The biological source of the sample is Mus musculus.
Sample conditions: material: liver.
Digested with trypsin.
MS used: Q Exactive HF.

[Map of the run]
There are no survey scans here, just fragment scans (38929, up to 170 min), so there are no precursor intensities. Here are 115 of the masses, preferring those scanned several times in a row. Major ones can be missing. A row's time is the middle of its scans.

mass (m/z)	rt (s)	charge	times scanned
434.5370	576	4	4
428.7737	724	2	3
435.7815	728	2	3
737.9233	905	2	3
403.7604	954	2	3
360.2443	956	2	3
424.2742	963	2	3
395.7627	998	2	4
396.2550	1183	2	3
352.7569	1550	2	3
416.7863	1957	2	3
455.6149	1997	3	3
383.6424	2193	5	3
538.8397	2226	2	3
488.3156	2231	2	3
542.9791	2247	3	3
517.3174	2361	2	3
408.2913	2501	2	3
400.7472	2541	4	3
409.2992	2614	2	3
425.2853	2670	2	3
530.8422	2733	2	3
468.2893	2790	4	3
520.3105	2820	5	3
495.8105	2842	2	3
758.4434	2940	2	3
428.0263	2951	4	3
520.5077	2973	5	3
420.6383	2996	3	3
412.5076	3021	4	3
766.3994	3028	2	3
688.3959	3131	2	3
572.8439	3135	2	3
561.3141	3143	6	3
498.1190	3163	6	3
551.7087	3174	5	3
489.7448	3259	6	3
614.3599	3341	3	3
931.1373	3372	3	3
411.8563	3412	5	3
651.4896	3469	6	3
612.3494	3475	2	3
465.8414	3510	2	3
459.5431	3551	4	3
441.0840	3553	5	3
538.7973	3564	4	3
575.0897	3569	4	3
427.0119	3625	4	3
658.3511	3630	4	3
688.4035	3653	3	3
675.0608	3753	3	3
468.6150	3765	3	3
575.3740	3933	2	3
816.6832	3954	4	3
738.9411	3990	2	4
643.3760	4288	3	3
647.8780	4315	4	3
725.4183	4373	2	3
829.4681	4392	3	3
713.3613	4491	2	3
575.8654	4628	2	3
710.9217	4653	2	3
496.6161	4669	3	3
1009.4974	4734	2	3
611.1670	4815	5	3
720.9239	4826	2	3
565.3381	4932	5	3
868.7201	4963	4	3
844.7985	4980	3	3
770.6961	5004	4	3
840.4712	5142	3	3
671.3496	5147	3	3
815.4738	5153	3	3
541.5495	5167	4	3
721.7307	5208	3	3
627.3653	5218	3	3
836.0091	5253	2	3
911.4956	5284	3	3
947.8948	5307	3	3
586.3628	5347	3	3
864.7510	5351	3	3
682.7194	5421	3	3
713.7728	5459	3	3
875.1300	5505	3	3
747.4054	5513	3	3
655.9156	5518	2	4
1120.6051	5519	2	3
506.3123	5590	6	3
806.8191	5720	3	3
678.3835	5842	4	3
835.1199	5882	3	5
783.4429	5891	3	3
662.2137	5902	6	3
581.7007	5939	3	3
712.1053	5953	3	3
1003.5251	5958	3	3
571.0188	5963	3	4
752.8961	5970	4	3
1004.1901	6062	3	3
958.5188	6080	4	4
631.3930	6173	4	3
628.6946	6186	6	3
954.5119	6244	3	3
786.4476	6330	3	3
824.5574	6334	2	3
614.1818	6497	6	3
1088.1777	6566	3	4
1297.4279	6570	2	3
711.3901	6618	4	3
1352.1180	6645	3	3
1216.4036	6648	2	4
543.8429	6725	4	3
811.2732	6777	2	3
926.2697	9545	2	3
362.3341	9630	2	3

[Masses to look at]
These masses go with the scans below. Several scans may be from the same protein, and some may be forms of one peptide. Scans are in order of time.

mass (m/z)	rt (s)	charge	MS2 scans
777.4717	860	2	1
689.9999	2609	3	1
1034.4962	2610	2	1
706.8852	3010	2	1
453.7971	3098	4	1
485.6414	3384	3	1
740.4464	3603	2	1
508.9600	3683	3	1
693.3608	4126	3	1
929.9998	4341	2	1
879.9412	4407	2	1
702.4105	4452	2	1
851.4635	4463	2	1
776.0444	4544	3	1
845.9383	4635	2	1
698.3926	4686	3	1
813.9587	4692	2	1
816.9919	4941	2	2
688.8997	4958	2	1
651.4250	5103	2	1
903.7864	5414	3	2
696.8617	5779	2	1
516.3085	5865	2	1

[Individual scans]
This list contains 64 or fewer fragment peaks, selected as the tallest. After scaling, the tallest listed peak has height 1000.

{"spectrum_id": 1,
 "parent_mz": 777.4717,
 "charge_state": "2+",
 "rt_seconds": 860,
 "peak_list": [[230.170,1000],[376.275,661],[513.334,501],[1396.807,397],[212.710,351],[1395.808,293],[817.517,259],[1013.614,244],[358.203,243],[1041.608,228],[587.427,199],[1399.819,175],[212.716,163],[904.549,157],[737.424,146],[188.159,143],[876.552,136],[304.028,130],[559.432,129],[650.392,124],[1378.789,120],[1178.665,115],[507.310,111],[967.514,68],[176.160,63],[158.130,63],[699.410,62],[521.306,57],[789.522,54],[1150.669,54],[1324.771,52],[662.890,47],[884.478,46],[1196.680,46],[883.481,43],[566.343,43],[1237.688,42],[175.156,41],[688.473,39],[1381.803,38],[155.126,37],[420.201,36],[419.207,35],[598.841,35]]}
Interpretation: (+229.16)-K(+229.16)TESHHK(+229.16) [near certain]
Interpreted peaks: 230.170: tag ion; 376.275: y1; 513.334: y2; 521.306: b5++; 559.432: a1; 587.427: b1; 650.392: y3; 688.473: b2; 737.424: y4; 789.522: a3; 817.517: b3; 876.552: a4; 904.549: b4; 967.514: y6; 1013.614: a5; 1041.608: b5; 1150.669: a6; 1178.665: b6

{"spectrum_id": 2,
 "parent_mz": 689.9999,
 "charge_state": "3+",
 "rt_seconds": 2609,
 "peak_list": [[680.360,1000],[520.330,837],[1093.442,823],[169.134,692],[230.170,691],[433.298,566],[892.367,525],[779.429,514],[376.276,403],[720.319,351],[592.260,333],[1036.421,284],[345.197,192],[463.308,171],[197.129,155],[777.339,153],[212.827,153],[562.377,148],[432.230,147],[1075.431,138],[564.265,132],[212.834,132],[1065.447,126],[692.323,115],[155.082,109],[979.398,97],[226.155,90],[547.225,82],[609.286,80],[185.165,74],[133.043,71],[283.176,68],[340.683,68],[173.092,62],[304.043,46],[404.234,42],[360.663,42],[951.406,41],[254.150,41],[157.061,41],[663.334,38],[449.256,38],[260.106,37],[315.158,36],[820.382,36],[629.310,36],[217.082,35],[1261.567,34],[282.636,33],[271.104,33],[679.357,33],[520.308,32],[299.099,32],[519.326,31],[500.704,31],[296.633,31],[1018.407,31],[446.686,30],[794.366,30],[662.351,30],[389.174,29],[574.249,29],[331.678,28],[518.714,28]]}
Interpretation: (+229.16)-DSC(+57.02)QGDSGGPVVC(+57.02)SGK(+229.16) [near certain]
Interpreted peaks: 133.043: immonium C(cam); 155.082: int(GP); 169.134: int(PV-CO); 197.129: int(PV); 230.170: tag ion; 254.150: int(GPV); 260.106: int(VC(+57.02)); 331.678: y4-H2O++; 340.683: y4++; 345.197: b1; 376.276: y1; 404.234: a2; 432.230: b2; 433.298: y2; 520.330: y3; 564.265: a3; 574.249: b3-H2O; 592.260: b3; 662.351: y4-H2O; 663.334: y4-NH3; 680.360: y4; 692.323: a4; 720.319: b4; 777.339: b5; 779.429: y5; 892.367: b6; 951.406: a7; 979.398: b7; 1018.407: b8-H2O; 1036.421: b8; 1065.447: a9; 1075.431: b9-H2O; 1093.442: b9

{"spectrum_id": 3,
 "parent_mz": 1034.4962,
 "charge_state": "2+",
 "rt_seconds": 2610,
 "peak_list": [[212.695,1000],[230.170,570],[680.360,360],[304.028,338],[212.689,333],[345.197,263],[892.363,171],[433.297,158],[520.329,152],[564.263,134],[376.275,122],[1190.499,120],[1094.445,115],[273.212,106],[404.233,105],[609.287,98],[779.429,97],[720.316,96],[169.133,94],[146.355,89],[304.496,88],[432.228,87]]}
Same neutral mass as scan 2, at another charge and at about the same time. The peaks in common include scan 2's b2, b4, b6, y1, y2, y3, y4 and y5.
Interpretation: (+229.16)-DSC(+57.02)QGDSGGPVVC(+57.02)SGK(+229.16) [near certain]
Interpreted peaks: 230.170: tag ion; 345.197: b1; 376.275: y1; 404.233: a2; 432.228: b2; 433.297: y2; 520.329: y3; 564.263: a3; 680.360: y4; 720.316: b4; 779.429: y5; 892.363: b6; 1190.499: b10

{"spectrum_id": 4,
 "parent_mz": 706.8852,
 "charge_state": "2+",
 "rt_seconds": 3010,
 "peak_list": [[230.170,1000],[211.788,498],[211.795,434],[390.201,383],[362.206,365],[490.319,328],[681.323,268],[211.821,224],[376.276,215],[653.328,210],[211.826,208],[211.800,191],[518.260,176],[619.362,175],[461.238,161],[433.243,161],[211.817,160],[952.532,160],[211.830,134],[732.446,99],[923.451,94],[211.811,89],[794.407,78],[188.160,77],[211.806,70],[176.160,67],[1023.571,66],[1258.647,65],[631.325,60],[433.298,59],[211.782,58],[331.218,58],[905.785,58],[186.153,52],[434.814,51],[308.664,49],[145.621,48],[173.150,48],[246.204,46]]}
Interpretation: (+229.16)-C(+57.02)AGYLEGGK(+229.16) [near certain]
Interpreted peaks: 230.170: tag ion; 362.206: a1; 376.276: y1; 390.201: b1; 433.243: a2; 433.298: y2; 461.238: b2; 490.319: y3; 518.260: b3; 619.362: y4; 653.328: a4; 681.323: b4; 732.446: y5; 794.407: b5; 923.451: b6; 952.532: y7; 1023.571: y8

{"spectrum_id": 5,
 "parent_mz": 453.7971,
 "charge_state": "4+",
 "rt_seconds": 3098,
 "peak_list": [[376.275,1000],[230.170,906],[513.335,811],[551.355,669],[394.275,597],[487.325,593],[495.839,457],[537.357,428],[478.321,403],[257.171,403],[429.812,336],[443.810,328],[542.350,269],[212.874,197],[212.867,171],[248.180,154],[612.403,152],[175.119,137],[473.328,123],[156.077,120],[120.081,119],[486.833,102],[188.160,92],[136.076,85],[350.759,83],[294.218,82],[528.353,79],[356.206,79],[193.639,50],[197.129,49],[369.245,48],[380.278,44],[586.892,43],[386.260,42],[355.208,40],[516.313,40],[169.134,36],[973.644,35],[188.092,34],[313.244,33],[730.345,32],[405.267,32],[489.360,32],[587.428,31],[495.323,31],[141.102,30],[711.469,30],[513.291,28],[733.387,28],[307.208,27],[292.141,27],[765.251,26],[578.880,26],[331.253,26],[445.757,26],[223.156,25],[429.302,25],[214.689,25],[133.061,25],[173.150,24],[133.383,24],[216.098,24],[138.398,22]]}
Interpretation: (+229.16)-K(+229.16)LSVSQVVHK(+229.16) [near certain]
Interpreted peaks: 216.098: int(SQ); 230.170: tag ion; 257.171: y2++; 294.218: b1++; 350.759: b2++; 376.275: y1; 394.275: b3++; 443.810: b4++; 478.321: b5-H2O++; 487.325: b5++; 495.323: y2-H2O; 513.335: y2; 542.350: b6-H2O++; 551.355: b6++; 587.428: b1; 612.403: y3; 711.469: y4; 973.644: b5

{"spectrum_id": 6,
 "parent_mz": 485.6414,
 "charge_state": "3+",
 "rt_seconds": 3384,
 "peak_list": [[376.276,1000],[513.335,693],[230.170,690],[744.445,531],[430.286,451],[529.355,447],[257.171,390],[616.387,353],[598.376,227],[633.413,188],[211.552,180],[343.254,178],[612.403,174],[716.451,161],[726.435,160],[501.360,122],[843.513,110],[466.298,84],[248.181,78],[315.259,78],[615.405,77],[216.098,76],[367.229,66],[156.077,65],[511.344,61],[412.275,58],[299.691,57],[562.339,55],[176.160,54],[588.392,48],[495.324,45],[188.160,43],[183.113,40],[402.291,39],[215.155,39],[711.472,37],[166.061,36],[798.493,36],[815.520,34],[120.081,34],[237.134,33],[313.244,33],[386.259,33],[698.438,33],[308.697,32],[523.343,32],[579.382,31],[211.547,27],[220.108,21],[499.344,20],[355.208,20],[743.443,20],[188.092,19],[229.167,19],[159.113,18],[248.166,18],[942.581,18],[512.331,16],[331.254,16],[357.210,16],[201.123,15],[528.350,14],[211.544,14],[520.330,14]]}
Relative to scan 5, this peptide measures about 357.26 Da lighter. Recurring here: that scan's y1, y2, y2++, y3 and y4. Shifted by that mass: scan 5's b5 to 616.387 (b4 here).
Interpretation: (+229.16)-LSVSQVVHK(+229.16) [near certain]
Interpreted peaks: 216.098: int(SQ); 230.170: tag ion; 237.134: int(VH); 257.171: y2++; 315.259: a1; 343.254: b1; 376.276: y1; 402.291: a2; 412.275: b2-H2O; 430.286: b2; 495.324: y2-H2O; 501.360: a3; 511.344: b3-H2O; 513.335: y2; 529.355: b3; 588.392: a4; 598.376: b4-H2O; 612.403: y3; 616.387: b4; 711.472: y4; 716.451: a5; 726.435: b5-H2O; 744.445: b5; 815.520: a6; 843.513: b6; 942.581: b7

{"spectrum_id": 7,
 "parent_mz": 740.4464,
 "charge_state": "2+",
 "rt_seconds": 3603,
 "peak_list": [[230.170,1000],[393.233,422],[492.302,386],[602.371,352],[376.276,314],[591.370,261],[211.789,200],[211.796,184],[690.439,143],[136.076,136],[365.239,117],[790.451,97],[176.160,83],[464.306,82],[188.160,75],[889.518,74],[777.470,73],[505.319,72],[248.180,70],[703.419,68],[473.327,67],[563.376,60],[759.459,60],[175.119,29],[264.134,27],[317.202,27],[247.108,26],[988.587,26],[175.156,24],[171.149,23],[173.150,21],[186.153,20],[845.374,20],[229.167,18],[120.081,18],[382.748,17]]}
Interpretation: (+229.16)-YVVVSTPEK(+229.16) [near certain]
Interpreted peaks: 136.076: immonium Y; 230.170: tag ion; 365.239: a1; 376.276: y1; 393.233: b1; 464.306: a2; 492.302: b2; 505.319: y2; 563.376: a3; 591.370: b3; 602.371: y3; 690.439: b4; 703.419: y4; 759.459: b5-H2O; 777.470: b5; 790.451: y5; 889.518: y6; 988.587: y7

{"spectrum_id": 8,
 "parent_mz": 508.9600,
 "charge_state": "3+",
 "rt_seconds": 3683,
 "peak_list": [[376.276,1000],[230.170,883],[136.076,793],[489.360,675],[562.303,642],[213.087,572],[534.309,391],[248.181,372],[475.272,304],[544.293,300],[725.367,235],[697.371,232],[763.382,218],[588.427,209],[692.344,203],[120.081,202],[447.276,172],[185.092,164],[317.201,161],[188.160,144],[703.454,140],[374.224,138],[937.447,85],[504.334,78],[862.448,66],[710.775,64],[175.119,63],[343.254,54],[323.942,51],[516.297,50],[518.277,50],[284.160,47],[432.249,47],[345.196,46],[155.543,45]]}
Interpretation: (+229.16)-SGTSYPDVLK(+229.16) [near certain]
Interpreted peaks: 136.076: immonium Y; 185.092: int(PD-CO); 213.087: int(PD); 230.170: tag ion; 317.201: b1; 374.224: b2; 376.276: y1; 447.276: a3; 475.272: b3; 489.360: y2; 534.309: a4; 544.293: b4-H2O; 562.303: b4; 588.427: y3; 697.371: a5; 703.454: y4; 725.367: b5; 937.447: b7

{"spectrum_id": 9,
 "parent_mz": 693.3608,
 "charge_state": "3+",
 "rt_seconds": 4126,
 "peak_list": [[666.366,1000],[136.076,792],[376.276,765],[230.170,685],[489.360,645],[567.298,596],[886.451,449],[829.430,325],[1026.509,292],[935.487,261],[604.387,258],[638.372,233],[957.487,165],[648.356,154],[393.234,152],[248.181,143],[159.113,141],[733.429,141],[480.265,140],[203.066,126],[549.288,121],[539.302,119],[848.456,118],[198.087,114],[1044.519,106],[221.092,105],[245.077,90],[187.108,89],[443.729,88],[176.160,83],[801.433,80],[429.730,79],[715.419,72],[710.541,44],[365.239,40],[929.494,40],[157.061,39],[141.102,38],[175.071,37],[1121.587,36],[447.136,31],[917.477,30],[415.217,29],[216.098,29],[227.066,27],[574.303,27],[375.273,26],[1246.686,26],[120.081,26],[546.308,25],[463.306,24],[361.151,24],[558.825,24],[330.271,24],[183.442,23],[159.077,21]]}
Interpretation: (+229.16)-YSSVYGASVSDEDLK(+229.16) [near certain]
Interpreted peaks: 136.076: immonium Y; 157.061: int(SS-H2O); 159.077: int(AS); 159.113: int(SV-CO); 175.071: int(SS); 187.108: int(SV); 198.087: int(GAS-H2O); 203.066: int(SD); 216.098: int(GAS); 221.092: int(YG); 227.066: int(DE-H2O); 230.170: tag ion; 245.077: int(DE); 365.239: a1; 376.276: y1; 393.234: b1; 447.136: int(SDED); 480.265: b2; 489.360: y2; 539.302: a3; 549.288: b3-H2O; 567.298: b3; 604.387: y3; 638.372: a4; 648.356: b4-H2O; 666.366: b4; 715.419: y4-H2O; 733.429: y4; 801.433: a5; 829.430: b5; 848.456: y5; 886.451: b6; 917.477: y6-H2O; 929.494: a7; 935.487: y6; 957.487: b7; 1026.509: b8-H2O; 1044.519: b8; 1121.587: y8

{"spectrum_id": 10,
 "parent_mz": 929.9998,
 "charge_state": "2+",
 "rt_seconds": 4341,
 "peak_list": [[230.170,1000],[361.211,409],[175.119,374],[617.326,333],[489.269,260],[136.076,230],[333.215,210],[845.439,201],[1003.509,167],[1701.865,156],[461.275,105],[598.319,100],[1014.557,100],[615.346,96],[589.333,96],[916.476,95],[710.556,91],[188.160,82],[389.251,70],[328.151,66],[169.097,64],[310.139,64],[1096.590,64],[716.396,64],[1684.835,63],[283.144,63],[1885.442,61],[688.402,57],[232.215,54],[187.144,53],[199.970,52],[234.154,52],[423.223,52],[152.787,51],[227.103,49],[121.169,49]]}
Interpretation: (+229.16)-MQQVEASLQPETLR [near certain]
Interpreted peaks: 175.119: y1; 227.103: int(PE); 230.170: tag ion; 310.139: int(PET-H2O); 328.151: int(PET); 333.215: a1; 361.211: b1; 389.251: y3; 461.275: a2; 489.269: b2; 589.333: a3; 598.319: y5-NH3; 615.346: y5; 617.326: b3; 688.402: a4; 716.396: b4; 845.439: b5; 916.476: b6; 1003.509: b7; 1014.557: y9

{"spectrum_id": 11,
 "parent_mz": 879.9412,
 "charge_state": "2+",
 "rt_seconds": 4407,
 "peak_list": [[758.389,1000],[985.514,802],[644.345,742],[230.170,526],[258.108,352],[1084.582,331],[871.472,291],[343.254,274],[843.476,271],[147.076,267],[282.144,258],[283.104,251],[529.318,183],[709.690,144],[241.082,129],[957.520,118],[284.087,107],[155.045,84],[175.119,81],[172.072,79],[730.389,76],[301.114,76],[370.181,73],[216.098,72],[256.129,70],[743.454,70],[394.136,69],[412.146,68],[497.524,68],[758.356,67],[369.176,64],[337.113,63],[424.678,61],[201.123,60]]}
Interpretation: (+229.16)-LGEDNINVVEGNEQ [near certain]
Interpreted peaks: 147.076: y1; 172.072: int(GN); 230.170: tag ion; 258.108: y2-H2O; 283.104: int(EGN-H2O); 301.114: int(EGN); 343.254: b1; 529.318: b3; 644.345: b4; 730.389: a5; 758.389: b5; 843.476: a6; 871.472: b6; 957.520: a7; 985.514: b7; 1084.582: b8

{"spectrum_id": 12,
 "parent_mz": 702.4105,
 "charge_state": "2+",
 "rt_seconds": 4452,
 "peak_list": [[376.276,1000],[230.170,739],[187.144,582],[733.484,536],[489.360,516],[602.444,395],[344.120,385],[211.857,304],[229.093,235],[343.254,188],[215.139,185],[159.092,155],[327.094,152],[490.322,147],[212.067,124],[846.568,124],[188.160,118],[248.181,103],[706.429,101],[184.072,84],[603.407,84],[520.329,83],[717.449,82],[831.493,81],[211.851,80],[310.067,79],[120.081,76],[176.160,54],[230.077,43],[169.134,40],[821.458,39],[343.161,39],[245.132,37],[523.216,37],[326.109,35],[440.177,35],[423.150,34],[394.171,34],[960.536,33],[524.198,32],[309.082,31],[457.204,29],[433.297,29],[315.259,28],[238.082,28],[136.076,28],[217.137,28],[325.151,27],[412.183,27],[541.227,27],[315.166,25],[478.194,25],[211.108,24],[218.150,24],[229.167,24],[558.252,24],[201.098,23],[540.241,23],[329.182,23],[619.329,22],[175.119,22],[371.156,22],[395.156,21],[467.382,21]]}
Interpretation: TLNNDIMLIK(+229.16) [very likely]; TLNNDIMLLK(+229.16) [long shot]
The sequence fits with Ile and with Leu.
Interpreted peaks for the first candidate: 187.144: a2; 201.098: int(NN-CO); 215.139: b2; 217.137: int(IM-CO); 229.093: int(NN); 230.077: int(ND); 230.170: tag ion; 245.132: int(IM); 329.182: b3; 343.161: int(NDI); 344.120: int(NND); 376.276: y1; 457.204: int(LNND); 489.360: y2; 540.241: b5-H2O; 541.227: b5-NH3; 558.252: b5; 602.444: y3; 733.484: y4; 846.568: y5

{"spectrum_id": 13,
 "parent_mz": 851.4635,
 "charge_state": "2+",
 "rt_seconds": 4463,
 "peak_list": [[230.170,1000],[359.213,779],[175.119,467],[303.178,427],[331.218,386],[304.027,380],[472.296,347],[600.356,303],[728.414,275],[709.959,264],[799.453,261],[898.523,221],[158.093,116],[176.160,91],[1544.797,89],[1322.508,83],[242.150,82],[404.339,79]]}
Interpretation: (+229.16)-ELQQAVLQMEQR [near certain]
Interpreted peaks: 158.093: y1-NH3; 175.119: y1; 230.170: tag ion; 242.150: int(LQ); 303.178: y2; 331.218: a1; 359.213: b1; 472.296: b2; 600.356: b3; 728.414: b4; 799.453: b5; 898.523: b6

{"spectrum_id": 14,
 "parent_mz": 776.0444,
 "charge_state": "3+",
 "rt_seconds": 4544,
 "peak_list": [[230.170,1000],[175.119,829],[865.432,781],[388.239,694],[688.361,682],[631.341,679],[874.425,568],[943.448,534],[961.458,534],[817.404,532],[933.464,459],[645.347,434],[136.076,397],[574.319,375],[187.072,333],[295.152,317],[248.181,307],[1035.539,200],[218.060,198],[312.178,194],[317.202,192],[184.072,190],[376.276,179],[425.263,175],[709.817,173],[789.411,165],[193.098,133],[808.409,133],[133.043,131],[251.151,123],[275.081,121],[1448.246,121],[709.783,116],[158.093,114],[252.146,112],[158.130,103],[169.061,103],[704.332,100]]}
Interpretation: (+229.16)-SAWGGEGSLGC(+57.02)GIGYGYLHR [near certain]
Interpreted peaks: 133.043: immonium C(cam); 136.076: immonium Y; 158.093: y1-NH3; 169.061: int(GE-H2O); 175.119: y1; 187.072: int(GE); 218.060: int(GC(+57.02)); 230.170: tag ion; 251.151: int(LH); 275.081: int(GC(+57.02)G); 295.152: y2-NH3; 312.178: y2; 317.202: b1; 388.239: b2; 425.263: y3; 574.319: b3; 631.341: b4; 645.347: y5; 688.361: b5; 789.411: a6; 808.409: y6; 817.404: b6; 865.432: y7; 874.425: b7; 933.464: a8; 943.448: b8-H2O; 961.458: b8; 1035.539: y9

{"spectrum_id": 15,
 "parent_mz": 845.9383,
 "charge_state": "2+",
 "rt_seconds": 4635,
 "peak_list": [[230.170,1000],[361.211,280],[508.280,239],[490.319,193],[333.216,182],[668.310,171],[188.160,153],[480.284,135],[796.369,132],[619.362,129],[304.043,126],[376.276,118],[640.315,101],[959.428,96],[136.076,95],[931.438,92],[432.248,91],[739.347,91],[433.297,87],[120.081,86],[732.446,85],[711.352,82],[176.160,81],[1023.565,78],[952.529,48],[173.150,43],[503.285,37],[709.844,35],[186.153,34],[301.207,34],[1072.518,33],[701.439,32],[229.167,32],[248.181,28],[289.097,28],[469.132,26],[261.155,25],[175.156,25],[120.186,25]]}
Relative to scan 4, the neutral mass is about 278.11 Da heavier. Shared peaks include that scan's y1, y2, y3, y4, y5, y7 and y8. Shifted by that mass: that scan's b1 to 668.310 (b3 here), b2 to 739.347 (b4 here), b3 to 796.369 (b5 here), b4 to 959.428 (b6 here), b5 to 1072.518 (b7 here).
Interpretation: (+229.16)-MFC(+57.02)AGYLEGGK(+229.16) [near certain]
Interpreted peaks: 120.081: immonium F; 136.076: immonium Y; 230.170: tag ion; 289.097: int(C(+57.02)AG); 333.216: a1; 361.211: b1; 376.276: y1; 433.297: y2; 480.284: a2; 490.319: y3; 503.285: y8-H2O++; 508.280: b2; 619.362: y4; 640.315: a3; 668.310: b3; 711.352: a4; 732.446: y5; 739.347: b4; 796.369: b5; 931.438: a6; 952.529: y7; 959.428: b6; 1023.565: y8; 1072.518: b7

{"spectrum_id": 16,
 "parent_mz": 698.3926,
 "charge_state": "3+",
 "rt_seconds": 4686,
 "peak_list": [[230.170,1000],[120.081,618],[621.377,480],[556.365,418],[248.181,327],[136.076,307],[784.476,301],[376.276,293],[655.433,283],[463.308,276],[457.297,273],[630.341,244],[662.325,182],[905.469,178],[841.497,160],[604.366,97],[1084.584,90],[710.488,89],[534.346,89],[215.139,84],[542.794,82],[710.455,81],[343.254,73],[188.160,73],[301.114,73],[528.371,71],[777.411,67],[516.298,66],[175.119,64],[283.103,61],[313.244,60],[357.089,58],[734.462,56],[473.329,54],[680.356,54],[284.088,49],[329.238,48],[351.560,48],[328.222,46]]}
Interpretation: (+229.16)-INVVEGNEQFISASK(+229.16) [near certain]
Interpreted peaks: 120.081: immonium F; 230.170: tag ion; 283.103: int(EGN-H2O); 301.114: int(EGN); 343.254: b1; 376.276: y1; 457.297: b2; 463.308: y2; 528.371: a3; 534.346: y3; 556.365: b3; 621.377: y4; 655.433: b4; 734.462: y5; 784.476: b5; 841.497: b6; 1084.584: b8

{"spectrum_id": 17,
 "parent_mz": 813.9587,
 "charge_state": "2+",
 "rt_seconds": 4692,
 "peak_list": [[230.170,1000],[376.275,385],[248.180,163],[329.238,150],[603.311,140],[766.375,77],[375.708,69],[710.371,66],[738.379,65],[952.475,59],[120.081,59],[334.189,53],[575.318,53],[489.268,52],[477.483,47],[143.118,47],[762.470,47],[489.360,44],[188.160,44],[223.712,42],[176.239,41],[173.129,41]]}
Interpretation: (+229.16)-VC(+57.02)NYVSWIK(+229.16) [near certain]
Interpreted peaks: 230.170: tag ion; 329.238: b1; 376.275: y1; 489.268: b2; 489.360: y2; 575.318: a3; 603.311: b3; 738.379: a4; 762.470: y4; 766.375: b4; 952.475: b6

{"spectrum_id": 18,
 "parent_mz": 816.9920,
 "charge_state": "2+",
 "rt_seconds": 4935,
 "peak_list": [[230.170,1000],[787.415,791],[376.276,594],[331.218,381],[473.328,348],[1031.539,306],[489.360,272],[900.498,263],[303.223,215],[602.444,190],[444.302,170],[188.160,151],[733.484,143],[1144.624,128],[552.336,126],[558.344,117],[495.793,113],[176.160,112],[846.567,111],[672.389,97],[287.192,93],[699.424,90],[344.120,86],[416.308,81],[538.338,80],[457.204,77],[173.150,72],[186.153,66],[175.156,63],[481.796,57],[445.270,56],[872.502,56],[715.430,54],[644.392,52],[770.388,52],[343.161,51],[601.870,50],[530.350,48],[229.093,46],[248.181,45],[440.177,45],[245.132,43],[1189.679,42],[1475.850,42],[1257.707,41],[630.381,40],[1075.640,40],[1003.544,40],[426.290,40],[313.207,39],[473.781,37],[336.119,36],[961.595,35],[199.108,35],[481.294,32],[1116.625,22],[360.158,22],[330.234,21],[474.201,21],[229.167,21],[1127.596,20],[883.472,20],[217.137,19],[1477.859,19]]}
Compared with scan 12, the neutral mass is about 229.16 Da heavier. Shared peaks include scan 12's y1, y2, y3, y4 and y5. Moved by the same mass: scan 12's b2 to 444.302, b3 to 558.344, b5 to 787.415.
Interpretation: (+229.16)-TLNNDIMLIK(+229.16) [near certain]
Interpreted peaks: 217.137: int(IM-CO); 229.093: int(NN); 230.170: tag ion; 245.132: int(IM); 303.223: a1; 331.218: b1; 343.161: int(NDI); 344.120: int(NND); 360.158: int(DIM); 376.276: y1; 416.308: a2; 426.290: b2-H2O; 444.302: b2; 457.204: int(LNND); 474.201: int(NDIM); 489.360: y2; 530.350: a3; 558.344: b3; 602.444: y3; 644.392: a4; 672.389: b4; 733.484: y4; 770.388: b5-NH3; 787.415: b5; 846.567: y5; 872.502: a6; 883.472: b6-NH3; 900.498: b6; 961.595: y6; 1003.544: a7; 1031.539: b7; 1075.640: y7; 1116.625: a8; 1127.596: b8-NH3; 1144.624: b8; 1189.679: y8; 1257.707: b9

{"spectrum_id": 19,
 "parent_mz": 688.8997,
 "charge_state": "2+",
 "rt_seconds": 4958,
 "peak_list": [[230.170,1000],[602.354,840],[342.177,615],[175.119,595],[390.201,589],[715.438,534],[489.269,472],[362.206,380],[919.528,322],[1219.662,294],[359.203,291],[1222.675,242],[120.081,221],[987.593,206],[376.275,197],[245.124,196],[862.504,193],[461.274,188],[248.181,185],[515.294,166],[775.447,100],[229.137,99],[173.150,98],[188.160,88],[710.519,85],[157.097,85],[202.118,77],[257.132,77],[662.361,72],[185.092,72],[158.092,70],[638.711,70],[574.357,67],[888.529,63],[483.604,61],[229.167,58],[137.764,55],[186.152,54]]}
Interpretation: (+229.16)-C(+57.02)VLIFGVPSR [near certain]
Interpreted peaks: 120.081: immonium F; 157.097: int(GV); 158.092: y1-NH3; 175.119: y1; 185.092: int(PS); 230.170: tag ion; 245.124: y2-NH3; 342.177: y3-NH3; 359.203: y3; 362.206: a1; 390.201: b1; 461.274: a2; 489.269: b2; 515.294: y5; 574.357: a3; 602.354: b3; 662.361: y6; 715.438: b4; 775.447: y7; 862.504: b5; 888.529: y8; 919.528: b6; 987.593: y9

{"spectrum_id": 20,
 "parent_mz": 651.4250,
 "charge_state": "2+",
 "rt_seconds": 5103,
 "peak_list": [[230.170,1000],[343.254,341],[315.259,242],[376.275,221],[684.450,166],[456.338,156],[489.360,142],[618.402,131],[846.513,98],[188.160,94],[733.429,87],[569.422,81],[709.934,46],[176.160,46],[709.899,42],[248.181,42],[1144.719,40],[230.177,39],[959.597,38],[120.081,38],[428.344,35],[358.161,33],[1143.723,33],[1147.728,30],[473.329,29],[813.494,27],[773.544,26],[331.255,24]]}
Interpretation: (+229.16)-IILDELK(+229.16) [near certain]
Interpreted peaks: 230.170: tag ion; 315.259: a1; 343.254: b1; 358.161: int(LDE); 376.275: y1; 428.344: a2; 456.338: b2; 489.360: y2; 569.422: b3; 618.402: y3; 684.450: b4; 733.429: y4; 813.494: b5; 846.513: y5; 959.597: y6

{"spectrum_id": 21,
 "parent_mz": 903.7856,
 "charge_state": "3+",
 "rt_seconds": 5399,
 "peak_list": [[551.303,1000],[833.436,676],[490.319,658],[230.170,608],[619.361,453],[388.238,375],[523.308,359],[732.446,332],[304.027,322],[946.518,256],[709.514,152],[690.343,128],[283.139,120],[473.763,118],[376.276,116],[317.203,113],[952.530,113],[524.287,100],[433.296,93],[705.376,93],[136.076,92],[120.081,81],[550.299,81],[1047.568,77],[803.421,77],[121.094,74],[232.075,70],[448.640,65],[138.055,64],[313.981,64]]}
Compared with scan 15, the neutral mass is about 1018.47 Da heavier. Shared peaks include that scan's y1, y2, y3, y4, y5 and y7.
Interpretation: (+229.16)-SAYPGQITSNMFC(+57.02)AGYLEGGK(+229.16) [near certain]
Interpreted peaks: 120.081: immonium F; 136.076: immonium Y; 230.170: tag ion; 232.075: int(C(+57.02)A); 283.139: int(PGQ); 317.203: b1; 376.276: y1; 388.238: b2; 433.296: y2; 490.319: y3; 523.308: a3; 551.303: b3; 619.361: y4; 705.376: b5; 732.446: y5; 833.436: b6; 946.518: b7; 952.530: y7; 1047.568: b8

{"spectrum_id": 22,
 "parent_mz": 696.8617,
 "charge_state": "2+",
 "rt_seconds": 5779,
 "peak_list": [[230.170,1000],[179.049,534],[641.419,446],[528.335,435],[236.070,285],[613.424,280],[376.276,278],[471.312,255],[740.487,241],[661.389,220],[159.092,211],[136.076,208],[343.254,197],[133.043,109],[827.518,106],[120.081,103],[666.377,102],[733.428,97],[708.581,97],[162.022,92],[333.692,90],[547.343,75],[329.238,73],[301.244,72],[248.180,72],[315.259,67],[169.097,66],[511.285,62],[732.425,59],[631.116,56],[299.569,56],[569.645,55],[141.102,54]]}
Interpretation: (+229.16)-LQGIVSWGSGC(+57.02) [near certain]
Interpreted peaks: 133.043: immonium C(cam); 159.092: immonium W; 179.049: y1; 230.170: tag ion; 236.070: y2; 315.259: a1; 343.254: b1; 471.312: b2; 528.335: b3; 613.424: a4; 641.419: b4; 740.487: b5; 827.518: b6

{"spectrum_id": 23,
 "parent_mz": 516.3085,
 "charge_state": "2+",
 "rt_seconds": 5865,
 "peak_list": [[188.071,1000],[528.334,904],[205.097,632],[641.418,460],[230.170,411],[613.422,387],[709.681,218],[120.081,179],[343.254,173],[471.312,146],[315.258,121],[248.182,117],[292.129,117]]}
Relative to scan 22, the neutral mass is about 361.11 Da lighter. The peaks in common include that scan's b1, b2, b3 and b4.
Interpretation: (+229.16)-LQGIVSW [likely]; (+229.16)-IQGIVSW [long shot]
The sequence fits with Ile and with Leu.
Interpreted peaks for the first candidate: 205.097: y1; 230.170: tag ion; 292.129: y2; 315.258: a1; 343.254: b1; 471.312: b2; 528.334: b3; 613.422: a4; 641.418: b4

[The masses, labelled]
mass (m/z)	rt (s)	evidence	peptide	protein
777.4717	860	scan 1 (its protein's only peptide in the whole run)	(+229.16)-K(+229.16)TESHHK(+229.16)	H2ac4 (or a close relative) (rests on one peptide)
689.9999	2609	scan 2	(+229.16)-DSC(+57.02)QGDSGGPVVC(+57.02)SGK(+229.16)	PRSS1 of Bos taurus, a contaminant
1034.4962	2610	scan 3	(+229.16)-DSC(+57.02)QGDSGGPVVC(+57.02)SGK(+229.16)	PRSS1 of Bos taurus, a contaminant
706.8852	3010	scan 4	(+229.16)-C(+57.02)AGYLEGGK(+229.16)	PRSS1 of Bos taurus, a contaminant
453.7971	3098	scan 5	(+229.16)-K(+229.16)LSVSQVVHK(+229.16)	Serpina3k
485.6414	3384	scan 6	(+229.16)-LSVSQVVHK(+229.16)	Serpina3k (or a close relative)
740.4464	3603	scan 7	(+229.16)-YVVVSTPEK(+229.16)	Bsg
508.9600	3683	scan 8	(+229.16)-SGTSYPDVLK(+229.16)	PRSS1 of Bos taurus, a contaminant
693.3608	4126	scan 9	(+229.16)-YSSVYGASVSDEDLK(+229.16)	Chchd3
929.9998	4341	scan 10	(+229.16)-MQQVEASLQPETLR	Serpina3k (or a close relative)
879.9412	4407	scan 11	(+229.16)-LGEDNINVVEGNEQ	PRSS1 of Bos taurus, a contaminant
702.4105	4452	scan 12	TLNNDIMLIK(+229.16)	PRSS1 of Bos taurus (or a close relative), a contaminant
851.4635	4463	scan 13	(+229.16)-ELQQAVLQMEQR	Nucb1
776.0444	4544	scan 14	(+229.16)-SAWGGEGSLGC(+57.02)GIGYGYLHR	Gorasp2
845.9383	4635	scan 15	(+229.16)-MFC(+57.02)AGYLEGGK(+229.16)	PRSS1 of Bos taurus, a contaminant
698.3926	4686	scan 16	(+229.16)-INVVEGNEQFISASK(+229.16)	PRSS1 of Bos taurus, a contaminant
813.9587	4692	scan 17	(+229.16)-VC(+57.02)NYVSWIK(+229.16)	PRSS1 of Bos taurus, a contaminant
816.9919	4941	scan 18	(+229.16)-TLNNDIMLIK(+229.16)	PRSS1 of Bos taurus (or a close relative), a contaminant
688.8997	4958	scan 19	(+229.16)-C(+57.02)VLIFGVPSR	Alad
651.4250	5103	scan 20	(+229.16)-IILDELK(+229.16)	a variant or close relative of Ugt2b17
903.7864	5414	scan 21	(+229.16)-SAYPGQITSNMFC(+57.02)AGYLEGGK(+229.16)	PRSS1 of Bos taurus, a contaminant
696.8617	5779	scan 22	(+229.16)-LQGIVSWGSGC(+57.02)	PRSS1 of Bos taurus, a contaminant
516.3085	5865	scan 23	(+229.16)-LQGIVSW (I or L uncertain)	PRSS1 of Bos taurus (or a close relative), a contaminant

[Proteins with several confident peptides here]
- Scans 2, 3, 4, 8, 11, 12, 15, 16, 17, 18, 21, 22 and 23: 11 peptides of Serine protease 1 (PRSS1, P00760, Bos taurus), a common contaminant. These scans cover residues 73-92, 103-112, 150-159, 173-220 and 232-240 of its 246 residues. 2 of the peptides could also come from a close relative.
- Scans 5, 6 and 10: 3 peptides of Serine (or cysteine) peptidase inhibitor, clade A, member 3K (Serpina3k, A0A0R4J0I1). These scans cover residues 283-296 and 351-360 of its 418 residues. 2 of the peptides could also come from a close relative.